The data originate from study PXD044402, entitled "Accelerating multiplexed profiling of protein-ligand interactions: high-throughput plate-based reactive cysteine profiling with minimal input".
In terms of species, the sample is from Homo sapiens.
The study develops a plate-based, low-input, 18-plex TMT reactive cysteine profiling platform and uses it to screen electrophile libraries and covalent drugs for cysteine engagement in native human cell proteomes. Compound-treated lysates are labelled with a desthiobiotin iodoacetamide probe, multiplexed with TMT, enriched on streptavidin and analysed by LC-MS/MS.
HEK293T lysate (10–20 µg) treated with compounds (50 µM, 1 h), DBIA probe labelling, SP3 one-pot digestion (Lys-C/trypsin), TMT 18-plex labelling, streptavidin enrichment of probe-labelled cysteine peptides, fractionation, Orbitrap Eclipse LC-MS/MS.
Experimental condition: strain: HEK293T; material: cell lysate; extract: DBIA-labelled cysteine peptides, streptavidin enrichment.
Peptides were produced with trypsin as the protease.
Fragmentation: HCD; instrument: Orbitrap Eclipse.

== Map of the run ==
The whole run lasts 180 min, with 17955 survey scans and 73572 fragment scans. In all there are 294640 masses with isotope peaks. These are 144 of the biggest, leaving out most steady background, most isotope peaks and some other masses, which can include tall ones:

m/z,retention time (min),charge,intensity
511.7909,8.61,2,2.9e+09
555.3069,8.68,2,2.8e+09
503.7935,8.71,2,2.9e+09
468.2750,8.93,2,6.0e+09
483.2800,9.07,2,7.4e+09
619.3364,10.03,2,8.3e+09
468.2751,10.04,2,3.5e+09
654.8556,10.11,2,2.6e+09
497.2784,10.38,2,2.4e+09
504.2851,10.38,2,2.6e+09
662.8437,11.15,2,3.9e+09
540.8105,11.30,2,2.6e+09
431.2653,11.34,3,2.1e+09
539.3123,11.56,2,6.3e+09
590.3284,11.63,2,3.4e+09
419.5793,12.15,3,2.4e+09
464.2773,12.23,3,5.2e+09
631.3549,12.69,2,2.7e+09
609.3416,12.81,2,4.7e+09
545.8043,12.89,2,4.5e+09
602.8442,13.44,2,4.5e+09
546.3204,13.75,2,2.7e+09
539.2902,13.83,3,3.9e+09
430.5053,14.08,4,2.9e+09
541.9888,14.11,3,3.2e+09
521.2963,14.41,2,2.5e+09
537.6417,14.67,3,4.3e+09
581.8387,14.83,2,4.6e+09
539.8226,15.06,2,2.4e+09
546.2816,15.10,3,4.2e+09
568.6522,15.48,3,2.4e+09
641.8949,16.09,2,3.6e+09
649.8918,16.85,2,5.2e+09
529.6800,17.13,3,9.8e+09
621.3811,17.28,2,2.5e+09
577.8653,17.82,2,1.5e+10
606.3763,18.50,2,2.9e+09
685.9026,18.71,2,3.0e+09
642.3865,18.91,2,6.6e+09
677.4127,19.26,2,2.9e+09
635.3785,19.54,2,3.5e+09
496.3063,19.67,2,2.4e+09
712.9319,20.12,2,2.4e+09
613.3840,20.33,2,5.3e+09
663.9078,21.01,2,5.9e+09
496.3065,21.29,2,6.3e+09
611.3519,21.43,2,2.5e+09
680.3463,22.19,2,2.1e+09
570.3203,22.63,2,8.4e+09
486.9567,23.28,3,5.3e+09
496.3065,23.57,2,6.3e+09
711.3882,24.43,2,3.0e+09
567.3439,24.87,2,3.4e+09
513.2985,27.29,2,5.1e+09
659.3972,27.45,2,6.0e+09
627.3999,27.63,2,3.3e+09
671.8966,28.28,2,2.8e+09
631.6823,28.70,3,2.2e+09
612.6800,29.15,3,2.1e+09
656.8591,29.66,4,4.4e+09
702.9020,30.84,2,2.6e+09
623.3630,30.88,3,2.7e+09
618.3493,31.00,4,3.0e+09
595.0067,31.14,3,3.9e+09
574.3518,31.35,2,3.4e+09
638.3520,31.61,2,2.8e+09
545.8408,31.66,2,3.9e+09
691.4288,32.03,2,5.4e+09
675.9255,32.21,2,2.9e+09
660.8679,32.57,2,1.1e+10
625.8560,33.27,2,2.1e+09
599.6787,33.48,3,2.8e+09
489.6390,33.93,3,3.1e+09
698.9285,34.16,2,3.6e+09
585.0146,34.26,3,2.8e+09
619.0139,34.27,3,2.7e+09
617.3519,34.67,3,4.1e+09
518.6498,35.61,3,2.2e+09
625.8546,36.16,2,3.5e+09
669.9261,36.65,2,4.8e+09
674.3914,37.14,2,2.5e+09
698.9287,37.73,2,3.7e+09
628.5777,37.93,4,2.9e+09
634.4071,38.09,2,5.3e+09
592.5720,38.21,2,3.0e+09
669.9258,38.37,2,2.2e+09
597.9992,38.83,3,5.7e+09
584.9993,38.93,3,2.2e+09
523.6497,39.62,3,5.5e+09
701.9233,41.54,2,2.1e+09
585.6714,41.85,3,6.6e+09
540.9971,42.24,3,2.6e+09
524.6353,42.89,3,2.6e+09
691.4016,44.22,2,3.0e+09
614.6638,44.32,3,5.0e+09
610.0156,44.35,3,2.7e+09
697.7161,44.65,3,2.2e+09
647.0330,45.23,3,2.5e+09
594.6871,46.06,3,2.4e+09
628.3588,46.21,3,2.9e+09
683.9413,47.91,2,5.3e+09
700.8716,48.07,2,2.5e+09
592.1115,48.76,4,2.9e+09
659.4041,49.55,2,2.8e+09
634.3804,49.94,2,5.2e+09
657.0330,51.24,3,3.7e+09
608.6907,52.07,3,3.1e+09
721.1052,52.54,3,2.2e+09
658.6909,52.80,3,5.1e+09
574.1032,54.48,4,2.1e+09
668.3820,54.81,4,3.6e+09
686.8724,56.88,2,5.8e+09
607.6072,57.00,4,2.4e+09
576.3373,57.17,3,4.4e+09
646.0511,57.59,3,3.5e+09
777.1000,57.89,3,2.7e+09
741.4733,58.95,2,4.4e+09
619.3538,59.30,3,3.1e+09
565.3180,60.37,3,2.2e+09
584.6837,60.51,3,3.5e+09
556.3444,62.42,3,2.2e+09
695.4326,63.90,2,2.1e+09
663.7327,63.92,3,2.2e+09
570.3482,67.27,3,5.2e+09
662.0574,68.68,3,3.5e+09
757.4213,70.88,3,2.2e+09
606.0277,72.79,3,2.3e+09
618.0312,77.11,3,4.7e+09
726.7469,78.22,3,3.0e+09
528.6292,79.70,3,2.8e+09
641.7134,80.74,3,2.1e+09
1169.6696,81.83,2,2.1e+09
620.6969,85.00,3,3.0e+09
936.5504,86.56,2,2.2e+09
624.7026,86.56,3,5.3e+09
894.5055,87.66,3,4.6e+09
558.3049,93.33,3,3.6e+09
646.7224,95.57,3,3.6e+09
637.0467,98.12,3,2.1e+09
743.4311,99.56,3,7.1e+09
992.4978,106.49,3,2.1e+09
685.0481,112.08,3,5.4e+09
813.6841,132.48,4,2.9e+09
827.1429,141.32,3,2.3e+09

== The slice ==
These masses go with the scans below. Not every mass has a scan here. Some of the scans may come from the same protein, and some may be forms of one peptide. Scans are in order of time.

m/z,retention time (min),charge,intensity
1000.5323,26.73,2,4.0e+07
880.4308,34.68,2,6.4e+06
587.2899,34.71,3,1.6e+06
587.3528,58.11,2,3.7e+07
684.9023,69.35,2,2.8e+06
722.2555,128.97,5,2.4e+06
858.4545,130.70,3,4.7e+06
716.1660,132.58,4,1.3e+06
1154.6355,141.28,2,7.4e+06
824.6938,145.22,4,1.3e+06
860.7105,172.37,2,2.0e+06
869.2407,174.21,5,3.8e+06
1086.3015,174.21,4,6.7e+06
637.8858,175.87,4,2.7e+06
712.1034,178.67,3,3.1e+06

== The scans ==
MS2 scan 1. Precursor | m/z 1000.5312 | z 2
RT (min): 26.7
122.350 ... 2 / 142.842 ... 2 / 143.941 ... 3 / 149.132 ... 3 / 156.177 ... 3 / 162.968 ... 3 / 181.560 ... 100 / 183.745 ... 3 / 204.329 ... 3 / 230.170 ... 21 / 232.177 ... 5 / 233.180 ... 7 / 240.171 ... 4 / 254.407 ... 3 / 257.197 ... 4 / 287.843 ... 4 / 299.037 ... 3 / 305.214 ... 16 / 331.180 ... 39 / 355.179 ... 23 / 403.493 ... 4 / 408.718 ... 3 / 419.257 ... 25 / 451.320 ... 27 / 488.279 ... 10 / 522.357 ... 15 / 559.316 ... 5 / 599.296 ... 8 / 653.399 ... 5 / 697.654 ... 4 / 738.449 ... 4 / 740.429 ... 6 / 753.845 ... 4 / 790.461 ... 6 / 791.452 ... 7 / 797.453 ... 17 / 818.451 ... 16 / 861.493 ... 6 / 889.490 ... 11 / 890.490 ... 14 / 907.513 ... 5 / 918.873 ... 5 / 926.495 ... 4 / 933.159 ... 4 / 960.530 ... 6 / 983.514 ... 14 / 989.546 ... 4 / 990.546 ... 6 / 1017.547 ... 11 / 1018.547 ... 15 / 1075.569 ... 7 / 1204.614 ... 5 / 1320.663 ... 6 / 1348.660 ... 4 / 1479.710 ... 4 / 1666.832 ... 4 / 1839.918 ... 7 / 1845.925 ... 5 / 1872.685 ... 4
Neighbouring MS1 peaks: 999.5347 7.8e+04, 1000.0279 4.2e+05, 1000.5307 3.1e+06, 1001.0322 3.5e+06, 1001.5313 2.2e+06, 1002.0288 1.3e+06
Top hit: unassigned

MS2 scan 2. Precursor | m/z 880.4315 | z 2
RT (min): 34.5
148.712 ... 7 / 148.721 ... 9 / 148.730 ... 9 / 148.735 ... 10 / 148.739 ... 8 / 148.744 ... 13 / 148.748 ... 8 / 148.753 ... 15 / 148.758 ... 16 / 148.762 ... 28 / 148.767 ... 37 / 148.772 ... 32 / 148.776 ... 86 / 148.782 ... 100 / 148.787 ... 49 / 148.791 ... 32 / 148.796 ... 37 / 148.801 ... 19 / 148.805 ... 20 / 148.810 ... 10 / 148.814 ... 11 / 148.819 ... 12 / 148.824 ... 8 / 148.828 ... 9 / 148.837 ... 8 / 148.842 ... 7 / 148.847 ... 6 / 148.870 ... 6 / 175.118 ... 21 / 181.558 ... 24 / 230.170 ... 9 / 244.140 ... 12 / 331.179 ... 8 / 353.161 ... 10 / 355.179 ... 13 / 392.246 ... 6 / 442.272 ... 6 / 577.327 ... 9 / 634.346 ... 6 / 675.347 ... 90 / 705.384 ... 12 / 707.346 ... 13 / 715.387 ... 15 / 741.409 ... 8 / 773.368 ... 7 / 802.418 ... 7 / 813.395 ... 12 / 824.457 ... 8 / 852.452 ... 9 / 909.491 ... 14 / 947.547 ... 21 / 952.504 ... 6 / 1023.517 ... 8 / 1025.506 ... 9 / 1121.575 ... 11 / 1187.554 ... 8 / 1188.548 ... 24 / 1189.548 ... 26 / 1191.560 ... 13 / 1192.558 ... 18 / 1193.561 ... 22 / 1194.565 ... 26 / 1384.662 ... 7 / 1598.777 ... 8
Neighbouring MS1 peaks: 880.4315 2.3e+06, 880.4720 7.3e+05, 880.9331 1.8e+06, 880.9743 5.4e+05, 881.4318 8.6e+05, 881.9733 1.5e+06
Top hit: [+304.2071]-SGQGAFGNMC[+57.0215]RGGR with an M+1 precursor
Est. probability: 90%
From: Large ribosomal subunit protein uL4 (RPL4, P36578)
Identified fragments: 175.118: y1 | 705.384: b5 | 577.327: b3 | 852.452: b6 | 1023.517: b8 | 824.457: a6 | 634.346: b4 | 392.246: b1

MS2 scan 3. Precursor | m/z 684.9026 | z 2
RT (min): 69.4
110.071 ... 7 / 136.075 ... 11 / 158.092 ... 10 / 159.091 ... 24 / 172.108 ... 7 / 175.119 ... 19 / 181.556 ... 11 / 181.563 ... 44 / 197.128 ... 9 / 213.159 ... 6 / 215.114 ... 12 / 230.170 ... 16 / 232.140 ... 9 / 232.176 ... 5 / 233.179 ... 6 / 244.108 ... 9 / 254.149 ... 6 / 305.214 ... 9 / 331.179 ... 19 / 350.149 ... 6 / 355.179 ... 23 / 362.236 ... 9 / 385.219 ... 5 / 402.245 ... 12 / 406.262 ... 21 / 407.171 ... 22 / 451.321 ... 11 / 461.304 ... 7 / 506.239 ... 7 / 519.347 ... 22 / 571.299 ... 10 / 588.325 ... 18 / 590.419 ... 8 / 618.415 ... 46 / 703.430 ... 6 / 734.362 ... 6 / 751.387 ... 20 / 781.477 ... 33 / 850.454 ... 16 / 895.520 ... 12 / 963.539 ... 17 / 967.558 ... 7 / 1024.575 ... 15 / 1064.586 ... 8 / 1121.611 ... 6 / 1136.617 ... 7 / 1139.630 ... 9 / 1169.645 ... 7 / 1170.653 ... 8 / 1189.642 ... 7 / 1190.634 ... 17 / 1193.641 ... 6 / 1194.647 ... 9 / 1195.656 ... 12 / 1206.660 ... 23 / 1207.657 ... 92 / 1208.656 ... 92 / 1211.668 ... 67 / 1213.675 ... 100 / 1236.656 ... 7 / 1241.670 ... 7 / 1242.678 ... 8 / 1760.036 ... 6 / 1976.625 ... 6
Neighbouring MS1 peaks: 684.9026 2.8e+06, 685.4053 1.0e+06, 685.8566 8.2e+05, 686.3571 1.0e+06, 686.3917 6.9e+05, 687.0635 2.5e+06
Top hit: [+304.2071]-TIVYWGIGR
Est. probability: 99%
From: DNA mismatch repair protein Msh6 (MSH6, P52701)
Identified fragments: 618.415: b3 | 781.477: b4 | 159.091: immonium W | 519.347: b2 | 407.171: int YWG | 406.262: b1 | 751.387: y6 | 175.119: y1 | 588.325: y5 | 963.539: y8 | 850.454: y7 | 1024.575: b6 | 215.114: y2-NH3 | 402.245: y4 | 136.075: immonium Y | 571.299: y5-NH3 | 158.092: y1-NH3 | 305.214: whole tag | 232.140: y2 | 590.419: a3 | 967.558: b5 | 506.239: int VYWG | 734.362: y6-NH3 | 385.219: y4-NH3

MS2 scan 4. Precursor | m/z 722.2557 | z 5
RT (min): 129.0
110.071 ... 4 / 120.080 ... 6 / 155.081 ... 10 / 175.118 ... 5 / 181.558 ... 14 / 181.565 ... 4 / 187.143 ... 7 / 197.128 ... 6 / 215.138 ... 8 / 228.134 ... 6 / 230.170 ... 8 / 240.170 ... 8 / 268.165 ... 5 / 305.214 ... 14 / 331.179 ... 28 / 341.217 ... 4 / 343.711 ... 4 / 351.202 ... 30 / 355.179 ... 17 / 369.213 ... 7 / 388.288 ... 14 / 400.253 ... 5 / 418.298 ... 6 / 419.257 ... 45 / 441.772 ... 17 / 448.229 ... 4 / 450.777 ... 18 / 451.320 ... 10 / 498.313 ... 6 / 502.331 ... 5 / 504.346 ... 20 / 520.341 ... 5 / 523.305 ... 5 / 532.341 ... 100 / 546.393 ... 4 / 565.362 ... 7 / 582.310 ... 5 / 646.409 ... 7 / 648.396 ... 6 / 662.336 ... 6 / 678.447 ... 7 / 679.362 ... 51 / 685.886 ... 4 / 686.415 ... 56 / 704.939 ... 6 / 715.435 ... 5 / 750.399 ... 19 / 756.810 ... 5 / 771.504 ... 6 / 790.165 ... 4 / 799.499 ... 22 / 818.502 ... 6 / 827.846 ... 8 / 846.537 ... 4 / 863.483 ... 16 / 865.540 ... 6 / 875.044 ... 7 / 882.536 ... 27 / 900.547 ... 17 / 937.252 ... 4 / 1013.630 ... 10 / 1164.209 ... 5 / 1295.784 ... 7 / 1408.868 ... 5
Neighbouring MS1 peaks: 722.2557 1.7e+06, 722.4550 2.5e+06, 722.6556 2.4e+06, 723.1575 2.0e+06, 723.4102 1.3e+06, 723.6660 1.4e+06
Top hit: [+304.2071]-NIPGITLLNVSK[+304.2071]LNILK[+304.2071]LAPGGHVGR
Est. probability: 99%
From: Large ribosomal subunit protein uL4 (RPL4, P36578)
Identified fragments: 532.341: b2 | 686.415: b4 | 679.362: y7 | 419.257: b1 | 882.536: b6-H2O | 799.499: b5 | 504.346: a2 | 750.399: y8 | 900.547: b6 | 863.483: y9 | 305.214: whole tag | 1013.630: b7 | 155.081: int PG | 215.138: int IT | 827.846: y18+++ | 875.044: y14++ | 369.213: int PGIT | 187.143: int IT-CO | 1295.784: y10 | 648.396: y10++ | 228.134: int LN | 197.128: int IT-H2O | 818.502: y13++ | 704.939: y11++ | 865.540: y19+++ | 771.504: a5 | 662.336: y7-NH3 | 520.341: int SK[+304.2071] | 1408.868: y11 | 502.331: int SK[+304.2071]-H2O | 175.118: y1 | 756.810: y16+++ | 268.165: int IPG | 582.310: y6 | 448.229: int PGGHV | 546.393: int K[+304.2071]L | 110.071: immonium H | 341.217: int LLN

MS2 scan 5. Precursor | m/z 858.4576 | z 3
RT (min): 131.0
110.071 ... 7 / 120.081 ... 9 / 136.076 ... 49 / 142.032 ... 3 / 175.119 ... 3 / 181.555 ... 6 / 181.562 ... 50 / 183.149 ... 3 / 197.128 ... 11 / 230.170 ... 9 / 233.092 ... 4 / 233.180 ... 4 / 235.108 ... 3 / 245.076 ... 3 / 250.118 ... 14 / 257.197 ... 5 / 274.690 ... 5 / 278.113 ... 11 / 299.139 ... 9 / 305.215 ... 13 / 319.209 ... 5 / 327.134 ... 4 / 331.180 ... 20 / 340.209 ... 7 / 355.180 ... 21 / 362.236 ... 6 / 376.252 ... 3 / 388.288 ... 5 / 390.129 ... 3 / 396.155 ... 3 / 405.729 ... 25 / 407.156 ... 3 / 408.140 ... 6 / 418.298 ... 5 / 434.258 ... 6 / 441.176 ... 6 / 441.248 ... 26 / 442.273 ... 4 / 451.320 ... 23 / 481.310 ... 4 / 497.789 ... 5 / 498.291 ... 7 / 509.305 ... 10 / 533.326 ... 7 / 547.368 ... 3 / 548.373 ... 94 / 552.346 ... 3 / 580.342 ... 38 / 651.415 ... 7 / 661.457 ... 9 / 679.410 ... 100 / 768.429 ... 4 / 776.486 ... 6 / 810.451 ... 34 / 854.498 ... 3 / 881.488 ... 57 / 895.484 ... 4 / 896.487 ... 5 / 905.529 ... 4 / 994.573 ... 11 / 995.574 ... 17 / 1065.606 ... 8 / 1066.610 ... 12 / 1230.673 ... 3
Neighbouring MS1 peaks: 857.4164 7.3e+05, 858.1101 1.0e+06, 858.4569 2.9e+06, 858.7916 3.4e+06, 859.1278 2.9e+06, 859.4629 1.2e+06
Top hit: [+304.2071]-GFAVMALAYYNYEDLPK[+304.2071]
Est. probability: 99%
From: Acyl-coenzyme A thioesterase 1 (ACOT1, Q86TX2) (or a close relative)
Identified fragments: 679.410: b4 | 548.373: y2 | 881.488: b6 | 136.076: immonium Y | 580.342: b3 | 810.451: b5 | 451.320: y1 | 250.118: int YN-CO | 305.215: whole tag | 278.113: int YN | 994.573: b7 | 509.305: b2 | 299.139: int YY-CO | 120.081: immonium F | 661.457: y3 | 1065.606: b8 | 651.415: a4 | 362.236: b1 | 776.486: y4 | 441.176: int YYN | 408.140: int YED | 274.690: y2++ | 481.310: a2 | 905.529: y5 | 327.134: int YY | 390.129: int YED-H2O | 235.108: int AY | 245.076: int ED | 407.156: int NYE | 552.346: a3

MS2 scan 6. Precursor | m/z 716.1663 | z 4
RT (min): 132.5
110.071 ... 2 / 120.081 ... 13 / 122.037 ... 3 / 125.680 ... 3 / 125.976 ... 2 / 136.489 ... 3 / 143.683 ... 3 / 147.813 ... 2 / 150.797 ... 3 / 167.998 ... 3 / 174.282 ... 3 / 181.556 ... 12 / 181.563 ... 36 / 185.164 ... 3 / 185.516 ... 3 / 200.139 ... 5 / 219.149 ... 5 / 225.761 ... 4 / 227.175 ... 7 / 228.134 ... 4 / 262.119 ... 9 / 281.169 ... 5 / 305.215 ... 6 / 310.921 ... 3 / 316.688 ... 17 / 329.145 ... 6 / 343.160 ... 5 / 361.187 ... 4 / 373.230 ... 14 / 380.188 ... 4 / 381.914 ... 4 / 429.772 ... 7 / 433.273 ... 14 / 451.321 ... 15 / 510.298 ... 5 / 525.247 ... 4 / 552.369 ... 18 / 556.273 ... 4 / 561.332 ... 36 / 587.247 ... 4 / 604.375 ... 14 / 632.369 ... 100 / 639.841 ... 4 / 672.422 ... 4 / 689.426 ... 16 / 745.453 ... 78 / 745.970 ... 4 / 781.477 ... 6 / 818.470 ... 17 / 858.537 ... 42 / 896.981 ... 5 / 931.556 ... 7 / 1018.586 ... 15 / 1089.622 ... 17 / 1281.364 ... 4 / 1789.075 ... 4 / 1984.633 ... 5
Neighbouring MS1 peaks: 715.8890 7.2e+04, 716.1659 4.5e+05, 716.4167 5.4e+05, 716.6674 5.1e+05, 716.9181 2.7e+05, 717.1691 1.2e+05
Top hit: [+304.2071]-GAQAIIIVFNLNDVASLEHTK[+304.2071]
Est. probability: 99%
From: Ras-related protein Rab-34 (RAB34, Q9BZG1)
Identified fragments: 632.369: b4 | 745.453: b5 | 858.537: b6 | 561.332: b3 | 552.369: y2 | 818.470: y4 | 1089.622: y7 | 689.426: y3 | 451.321: y1 | 1018.586: y6 | 433.273: b2 | 604.375: a4 | 120.081: immonium F | 262.119: int FN | 227.175: int II | 931.556: y5 | 329.145: int NDV | 305.215: whole tag | 200.139: int NL-CO | 343.160: int LND | 361.187: int VFN | 228.134: int NL | 110.071: immonium H

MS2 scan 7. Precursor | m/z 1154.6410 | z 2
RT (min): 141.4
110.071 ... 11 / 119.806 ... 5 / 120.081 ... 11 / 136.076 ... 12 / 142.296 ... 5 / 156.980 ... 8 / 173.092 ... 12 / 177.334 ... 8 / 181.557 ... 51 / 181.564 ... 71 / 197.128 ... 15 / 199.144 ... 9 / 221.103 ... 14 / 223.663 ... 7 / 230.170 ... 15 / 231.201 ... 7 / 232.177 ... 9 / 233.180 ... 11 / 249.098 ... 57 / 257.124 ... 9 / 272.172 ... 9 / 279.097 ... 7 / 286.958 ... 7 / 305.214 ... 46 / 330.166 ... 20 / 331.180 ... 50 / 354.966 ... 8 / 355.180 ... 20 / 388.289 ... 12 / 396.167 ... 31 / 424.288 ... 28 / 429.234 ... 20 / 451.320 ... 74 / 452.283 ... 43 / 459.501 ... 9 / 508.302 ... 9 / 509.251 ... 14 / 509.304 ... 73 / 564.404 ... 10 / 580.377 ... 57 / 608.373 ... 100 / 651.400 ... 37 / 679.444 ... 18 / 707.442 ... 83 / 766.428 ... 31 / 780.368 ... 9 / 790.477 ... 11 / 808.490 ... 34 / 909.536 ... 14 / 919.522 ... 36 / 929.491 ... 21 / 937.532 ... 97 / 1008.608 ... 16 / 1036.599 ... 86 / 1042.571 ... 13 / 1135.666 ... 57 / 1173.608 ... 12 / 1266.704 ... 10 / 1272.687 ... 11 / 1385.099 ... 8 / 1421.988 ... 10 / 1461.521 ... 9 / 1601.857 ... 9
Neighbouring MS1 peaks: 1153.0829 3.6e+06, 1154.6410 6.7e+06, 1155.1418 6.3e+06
Top hit: [+304.2071]-FGVVTEVVMIYDAEK[+304.2071]
Est. probability: 99%
From: DAZ-associated protein 1 (DAZAP1, Q96EP5)
Identified fragments: 608.373: b3 | 937.532: b6 | 1036.599: b7 | 707.442: b4 | 451.320: y1 | 509.304: b2 | 1135.666: b8 | 580.377: a3 | 305.214: whole tag | 452.283: b1 | 651.400: y3 | 919.522: b6-H2O | 808.490: b5 | 766.428: y4 | 424.288: a1 | 929.491: y5 | 429.234: int VVTE | 330.166: int VTE | 679.444: a4 | 1008.608: a7 | 909.536: a6 | 1042.571: y6 | 1173.608: y7 | 136.076: immonium Y | 790.477: b5-H2O | 120.081: immonium F | 1272.687: y8 | 1266.704: b9 | 199.144: int VV | 279.097: int YD

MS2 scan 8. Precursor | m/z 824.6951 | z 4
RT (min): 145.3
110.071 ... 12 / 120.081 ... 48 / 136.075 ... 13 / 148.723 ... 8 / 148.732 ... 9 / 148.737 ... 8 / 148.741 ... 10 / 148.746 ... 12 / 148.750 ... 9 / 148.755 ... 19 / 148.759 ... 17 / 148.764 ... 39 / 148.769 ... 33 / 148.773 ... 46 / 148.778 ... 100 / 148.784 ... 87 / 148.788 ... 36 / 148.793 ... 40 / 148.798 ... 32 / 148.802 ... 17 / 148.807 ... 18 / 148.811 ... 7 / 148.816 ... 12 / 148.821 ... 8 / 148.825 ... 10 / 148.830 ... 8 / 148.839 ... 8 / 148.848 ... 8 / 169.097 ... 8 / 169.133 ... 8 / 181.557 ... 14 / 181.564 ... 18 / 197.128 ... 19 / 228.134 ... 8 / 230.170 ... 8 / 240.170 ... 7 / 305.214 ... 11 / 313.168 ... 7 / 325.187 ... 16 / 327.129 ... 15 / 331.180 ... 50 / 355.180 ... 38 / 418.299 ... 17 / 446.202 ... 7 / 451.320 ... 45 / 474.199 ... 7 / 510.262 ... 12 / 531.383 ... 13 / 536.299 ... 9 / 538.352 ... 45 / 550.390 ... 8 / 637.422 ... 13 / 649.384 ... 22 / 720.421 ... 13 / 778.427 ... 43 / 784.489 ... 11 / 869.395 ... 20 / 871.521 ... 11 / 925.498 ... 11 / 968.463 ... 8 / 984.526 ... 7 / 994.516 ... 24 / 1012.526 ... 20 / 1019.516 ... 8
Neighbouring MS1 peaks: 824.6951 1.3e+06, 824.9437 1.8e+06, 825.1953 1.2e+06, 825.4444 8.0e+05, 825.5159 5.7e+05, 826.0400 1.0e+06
Top hit: [+304.2071]-SGSLEFSIAGQPNDFFPVQVSFVSK[+304.2071]
Est. probability: 90%
From: Coatomer subunit delta (ARCN1, P48444)
Identified fragments: 120.081: immonium F | 451.320: y1 | 538.352: y2 | 778.427: b5 | 994.516: b7-H2O | 649.384: b4 | 1012.526: b7 | 325.187: int PVQ | 327.129: int PND | 637.422: y3 | 305.214: whole tag | 784.489: y4 | 925.498: b6 | 871.521: y5 | 536.299: b3 | 984.526: a7 | 474.199: int PNDF

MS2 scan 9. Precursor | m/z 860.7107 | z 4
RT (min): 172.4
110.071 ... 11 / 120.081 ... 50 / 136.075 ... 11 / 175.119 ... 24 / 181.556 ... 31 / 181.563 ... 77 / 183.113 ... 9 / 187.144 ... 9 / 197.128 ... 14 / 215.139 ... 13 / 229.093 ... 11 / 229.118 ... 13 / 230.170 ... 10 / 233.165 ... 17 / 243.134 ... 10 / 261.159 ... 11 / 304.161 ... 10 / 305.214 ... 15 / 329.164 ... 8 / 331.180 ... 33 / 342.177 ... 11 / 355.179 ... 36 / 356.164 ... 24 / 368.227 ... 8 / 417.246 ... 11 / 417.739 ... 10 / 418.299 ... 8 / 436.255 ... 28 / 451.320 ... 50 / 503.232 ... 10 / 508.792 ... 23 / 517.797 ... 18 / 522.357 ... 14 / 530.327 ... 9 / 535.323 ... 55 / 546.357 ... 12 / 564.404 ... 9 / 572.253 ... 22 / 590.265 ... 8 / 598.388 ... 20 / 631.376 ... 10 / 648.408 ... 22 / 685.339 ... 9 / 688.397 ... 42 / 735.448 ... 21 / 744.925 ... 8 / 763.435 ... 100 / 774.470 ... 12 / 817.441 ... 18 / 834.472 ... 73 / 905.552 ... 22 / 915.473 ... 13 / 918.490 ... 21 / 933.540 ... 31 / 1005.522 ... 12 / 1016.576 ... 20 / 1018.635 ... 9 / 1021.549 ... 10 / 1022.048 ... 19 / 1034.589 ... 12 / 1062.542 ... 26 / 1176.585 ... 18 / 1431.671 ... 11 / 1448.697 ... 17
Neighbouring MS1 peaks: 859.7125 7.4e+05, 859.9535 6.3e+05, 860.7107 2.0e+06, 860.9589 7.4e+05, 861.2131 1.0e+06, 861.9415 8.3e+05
Top hit: [+304.2071]-MVLDAVTLNNLEIFLNGTNGSTEGTLLER with an M+1 precursor
Est. probability: 98%
From: DNA mismatch repair protein Msh6 (MSH6, P52701)
Identified fragments: 763.435: b4 | 834.472: b5 | 535.323: b2 | 120.081: immonium F | 688.397: y6 | 933.540: b6 | 436.255: b1 | 1062.542: y10 | 175.119: y1 | 648.408: b3 | 918.490: y8 | 1016.576: b7-H2O | 1176.585: y11 | 817.441: y7 | 233.165: int IF-CO | 1448.697: y14 | 305.214: whole tag | 197.128: int TL-H2O | 215.139: int TL | 229.118: int LD | 1005.522: y9 | 1034.589: b7 | 229.093: int NN | 417.246: y3 | 342.177: int LNN | 261.159: int IF | 1431.671: y14-NH3 | 631.376: y5 | 243.134: int LE | 304.161: y2 | 530.327: y4 | 187.144: int TL-CO

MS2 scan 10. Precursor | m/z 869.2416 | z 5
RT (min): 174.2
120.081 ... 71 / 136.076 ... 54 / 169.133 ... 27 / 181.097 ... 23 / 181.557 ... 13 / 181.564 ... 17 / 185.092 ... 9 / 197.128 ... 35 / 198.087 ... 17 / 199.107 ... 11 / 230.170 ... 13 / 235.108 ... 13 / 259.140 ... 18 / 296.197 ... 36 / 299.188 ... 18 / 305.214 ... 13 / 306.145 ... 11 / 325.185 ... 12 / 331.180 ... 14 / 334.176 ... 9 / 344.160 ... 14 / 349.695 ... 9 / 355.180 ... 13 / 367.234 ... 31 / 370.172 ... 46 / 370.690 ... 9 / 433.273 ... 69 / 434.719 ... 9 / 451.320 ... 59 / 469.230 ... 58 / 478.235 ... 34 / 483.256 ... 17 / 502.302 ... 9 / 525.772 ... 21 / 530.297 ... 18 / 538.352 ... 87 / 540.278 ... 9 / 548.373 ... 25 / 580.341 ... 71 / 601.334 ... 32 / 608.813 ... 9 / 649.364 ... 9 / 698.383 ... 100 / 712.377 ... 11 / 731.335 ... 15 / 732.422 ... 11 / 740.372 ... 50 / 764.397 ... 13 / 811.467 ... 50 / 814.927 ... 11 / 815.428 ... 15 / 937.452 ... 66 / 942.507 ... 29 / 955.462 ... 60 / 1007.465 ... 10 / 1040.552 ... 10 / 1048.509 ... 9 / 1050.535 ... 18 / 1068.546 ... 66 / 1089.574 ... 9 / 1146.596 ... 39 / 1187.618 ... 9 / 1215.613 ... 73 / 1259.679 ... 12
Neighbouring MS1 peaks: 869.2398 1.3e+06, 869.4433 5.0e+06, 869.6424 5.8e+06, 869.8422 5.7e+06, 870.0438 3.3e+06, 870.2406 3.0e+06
Top hit: [+304.2071]-QFC[+57.0215]QSLFPVVAYAYC[+57.0215]TIPTYPSGQIGFMLC[+57.0215]SK[+304.2071]
Est. probability: 90%
From: Spermidine synthase (SRM, P19623)
Identified fragments: 698.383: y3 | 538.352: y2 | 1215.613: b7 | 580.341: b2 | 120.081: immonium F | 433.273: b1 | 937.452: b5-H2O | 1068.546: b6 | 955.462: b5 | 451.320: y1 | 136.076: immonium Y | 740.372: b3 | 811.467: y4 | 370.172: int PSGQ | 1146.596: y7 | 296.197: int PVV | 197.128: int PV | 601.334: int PVVAYA | 367.234: int PVVA | 942.507: y5 | 169.133: int PV-CO | 181.097: int PT-H2O | 530.297: int PVVAY | 1050.535: b6-H2O | 483.256: int PSGQI | 815.428: y12++ 13C | 235.108: int AY | 305.214: whole tag | 1259.679: y8 | 199.107: int PT | 712.377: a3 | 814.927: y12++ | 306.145: int AYA | 1040.552: a6 | 1187.618: a7 | 540.278: int PSGQIG | 1089.574: y6 | 349.695: y3++ | 334.176: int VAY | 185.092: int PS

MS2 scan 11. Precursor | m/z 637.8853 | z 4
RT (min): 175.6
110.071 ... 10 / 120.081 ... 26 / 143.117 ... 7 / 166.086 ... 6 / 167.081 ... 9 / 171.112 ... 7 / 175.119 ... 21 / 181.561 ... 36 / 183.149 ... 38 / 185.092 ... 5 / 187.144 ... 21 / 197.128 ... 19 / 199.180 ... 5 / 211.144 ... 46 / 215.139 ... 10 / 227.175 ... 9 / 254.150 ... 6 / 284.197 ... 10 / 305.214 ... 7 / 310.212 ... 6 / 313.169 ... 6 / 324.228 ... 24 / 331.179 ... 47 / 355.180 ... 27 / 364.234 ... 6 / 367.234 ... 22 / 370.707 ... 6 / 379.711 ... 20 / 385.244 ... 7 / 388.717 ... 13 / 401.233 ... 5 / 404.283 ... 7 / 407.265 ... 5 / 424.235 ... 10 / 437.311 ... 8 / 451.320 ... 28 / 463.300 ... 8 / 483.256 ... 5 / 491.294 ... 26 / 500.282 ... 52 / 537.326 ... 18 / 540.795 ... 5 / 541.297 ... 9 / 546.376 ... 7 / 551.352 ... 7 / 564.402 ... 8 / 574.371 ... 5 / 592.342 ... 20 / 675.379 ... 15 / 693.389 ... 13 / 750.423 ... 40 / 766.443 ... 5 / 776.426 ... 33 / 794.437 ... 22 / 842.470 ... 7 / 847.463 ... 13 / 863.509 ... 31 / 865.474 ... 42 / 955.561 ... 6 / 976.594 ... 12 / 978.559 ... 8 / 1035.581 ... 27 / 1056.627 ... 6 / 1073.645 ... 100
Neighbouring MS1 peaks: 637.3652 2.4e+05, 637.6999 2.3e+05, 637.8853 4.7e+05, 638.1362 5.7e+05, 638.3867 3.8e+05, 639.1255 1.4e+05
Top hit: [+304.2071]-WTTTALGLLTIPIIIHPIDR
Est. probability: 99%
From: Mitochondrial fission process protein 1 (MTFP1, Q9UDX5)
Identified fragments: 1073.645: y9 | 500.282: y4 | 211.144: int IP | 865.474: b5 | 750.423: y6 | 183.149: int IP-CO | 776.426: b4-H2O | 863.509: y7 | 1035.581: b7 | 491.294: b1 | 324.228: int IPI | 794.437: b4 | 187.144: int LT-CO | 175.119: y1 | 592.342: b2 | 197.128: int LT-H2O | 537.326: y9++ | 675.379: b3-H2O | 693.389: b3 | 847.463: b5-H2O | 976.594: y8 | 215.139: int LT | 110.071: immonium H | 284.197: int LGL | 227.175: int LL | 437.311: int IPII | 978.559: b6 | 463.300: a1 | 385.244: int GLLT | 143.117: int LG-CO | 305.214: whole tag | 171.112: int LG | 364.234: int IIH | 1056.627: y9-NH3 | 766.443: a4 | 574.371: int PIIIH | 199.180: int LL-CO | 483.256: y4-NH3

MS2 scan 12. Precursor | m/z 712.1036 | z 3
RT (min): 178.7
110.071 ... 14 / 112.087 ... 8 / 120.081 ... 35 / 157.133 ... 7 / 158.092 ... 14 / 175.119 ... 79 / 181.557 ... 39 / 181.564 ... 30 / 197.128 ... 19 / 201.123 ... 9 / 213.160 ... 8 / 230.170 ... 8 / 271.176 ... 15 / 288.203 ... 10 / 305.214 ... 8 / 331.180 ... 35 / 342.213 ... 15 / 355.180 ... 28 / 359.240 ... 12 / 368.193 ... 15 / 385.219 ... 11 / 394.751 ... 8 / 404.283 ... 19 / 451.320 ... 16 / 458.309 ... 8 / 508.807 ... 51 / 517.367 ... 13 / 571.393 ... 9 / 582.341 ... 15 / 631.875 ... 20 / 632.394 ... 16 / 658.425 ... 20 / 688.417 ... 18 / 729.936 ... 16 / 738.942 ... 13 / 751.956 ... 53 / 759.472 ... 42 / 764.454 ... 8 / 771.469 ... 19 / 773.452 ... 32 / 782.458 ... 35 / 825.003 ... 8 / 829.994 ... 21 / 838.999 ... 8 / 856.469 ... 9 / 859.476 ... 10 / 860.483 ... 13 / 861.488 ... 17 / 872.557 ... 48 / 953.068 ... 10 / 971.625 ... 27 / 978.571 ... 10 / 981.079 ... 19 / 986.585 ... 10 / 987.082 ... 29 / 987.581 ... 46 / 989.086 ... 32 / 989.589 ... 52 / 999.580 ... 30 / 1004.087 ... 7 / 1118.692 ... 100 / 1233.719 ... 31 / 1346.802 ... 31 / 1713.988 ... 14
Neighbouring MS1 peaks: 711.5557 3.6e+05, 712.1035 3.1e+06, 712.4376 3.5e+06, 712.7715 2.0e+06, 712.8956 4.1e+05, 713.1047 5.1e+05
Top hit: [+304.2071]-VLDRLDFVLTSLVALR
Est. probability: 99%
From: Regulator of microtubule dynamics protein 3 (RMDN3, Q96TC7)
Identified fragments: 1118.692: y10 | 175.119: y1 | 751.956: y13++ | 508.807: b6++ | 872.557: y8 | 759.472: y7 | 782.458: b11++ | 120.081: immonium F | 773.452: b11-H2O++ | 1233.719: y11 | 1346.802: y12 | 999.580: b6-NH3 | 971.625: y9 | 829.994: b12-H2O++ | 631.875: b8++ | 658.425: y6 | 404.283: b1 | 771.469: b4-NH3 | 688.417: b9++ | 729.936: b10-H2O++ | 632.394: b3 | 342.213: y3-NH3 | 582.341: b7++ | 271.176: y2-NH3 | 158.092: y1-NH3 | 1713.988: y15-NH3 | 738.942: b10++ | 517.367: b2 | 359.240: y3 | 385.219: int LDR | 288.203: y2 | 571.393: y5 | 201.123: int SL | 838.999: b12++ | 213.160: int VL | 305.214: whole tag | 394.751: b4++ | 112.087: immonium R-NH3 | 458.309: y4

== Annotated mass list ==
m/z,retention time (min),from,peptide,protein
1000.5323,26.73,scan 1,unknown,-
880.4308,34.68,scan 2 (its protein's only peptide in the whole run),[+304.2071]-SGQGAFGNMC[+57.0215]RGGR with an M+1 precursor,RPL4 (rests on one peptide)
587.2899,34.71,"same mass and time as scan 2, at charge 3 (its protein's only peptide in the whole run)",[+304.2071]-SGQGAFGNMC[+57.0215]RGGR with an M+1 precursor,RPL4 (rests on one peptide)
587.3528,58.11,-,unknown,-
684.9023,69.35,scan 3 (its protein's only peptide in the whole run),[+304.2071]-TIVYWGIGR,MSH6 (rests on one peptide)
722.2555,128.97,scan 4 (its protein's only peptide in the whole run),[+304.2071]-NIPGITLLNVSK[+304.2071]LNILK[+304.2071]LAPGGHVGR,RPL4 (rests on one peptide)
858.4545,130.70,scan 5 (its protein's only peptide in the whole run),[+304.2071]-GFAVMALAYYNYEDLPK[+304.2071],ACOT1 (or a close relative) (rests on one peptide)
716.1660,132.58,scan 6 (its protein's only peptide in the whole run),[+304.2071]-GAQAIIIVFNLNDVASLEHTK[+304.2071],RAB34 (rests on one peptide)
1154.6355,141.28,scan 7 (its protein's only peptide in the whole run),[+304.2071]-FGVVTEVVMIYDAEK[+304.2071],DAZAP1 (rests on one peptide)
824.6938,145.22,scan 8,[+304.2071]-SGSLEFSIAGQPNDFFPVQVSFVSK[+304.2071],ARCN1
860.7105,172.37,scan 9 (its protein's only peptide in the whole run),[+304.2071]-MVLDAVTLNNLEIFLNGTNGSTEGTLLER with an M+1 precursor,MSH6 (rests on one peptide)
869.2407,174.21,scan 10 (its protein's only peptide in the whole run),[+304.2071]-QFC[+57.0215]QSLFPVVAYAYC[+57.0215]TIPTYPSGQIGFMLC[+57.0215]SK[+304.2071],SRM (rests on one peptide)
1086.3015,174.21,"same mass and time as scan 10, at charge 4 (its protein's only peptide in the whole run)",[+304.2071]-QFC[+57.0215]QSLFPVVAYAYC[+57.0215]TIPTYPSGQIGFMLC[+57.0215]SK[+304.2071],SRM (rests on one peptide)
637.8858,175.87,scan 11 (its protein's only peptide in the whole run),[+304.2071]-WTTTALGLLTIPIIIHPIDR,MTFP1 (rests on one peptide)
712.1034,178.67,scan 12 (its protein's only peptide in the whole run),[+304.2071]-VLDRLDFVLTSLVALR,RMDN3 (rests on one peptide)

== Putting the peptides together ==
- Scans 2 and 4: 2 peptides of Large ribosomal subunit protein uL4 (RPL4, P36578). These scans cover residues 87-100 and 223-248 of its 427 residues.
- Scans 3 and 9: 2 peptides of DNA mismatch repair protein Msh6 (MSH6, P52701). These scans cover residues 733-761 and 966-974 of its 1360 residues.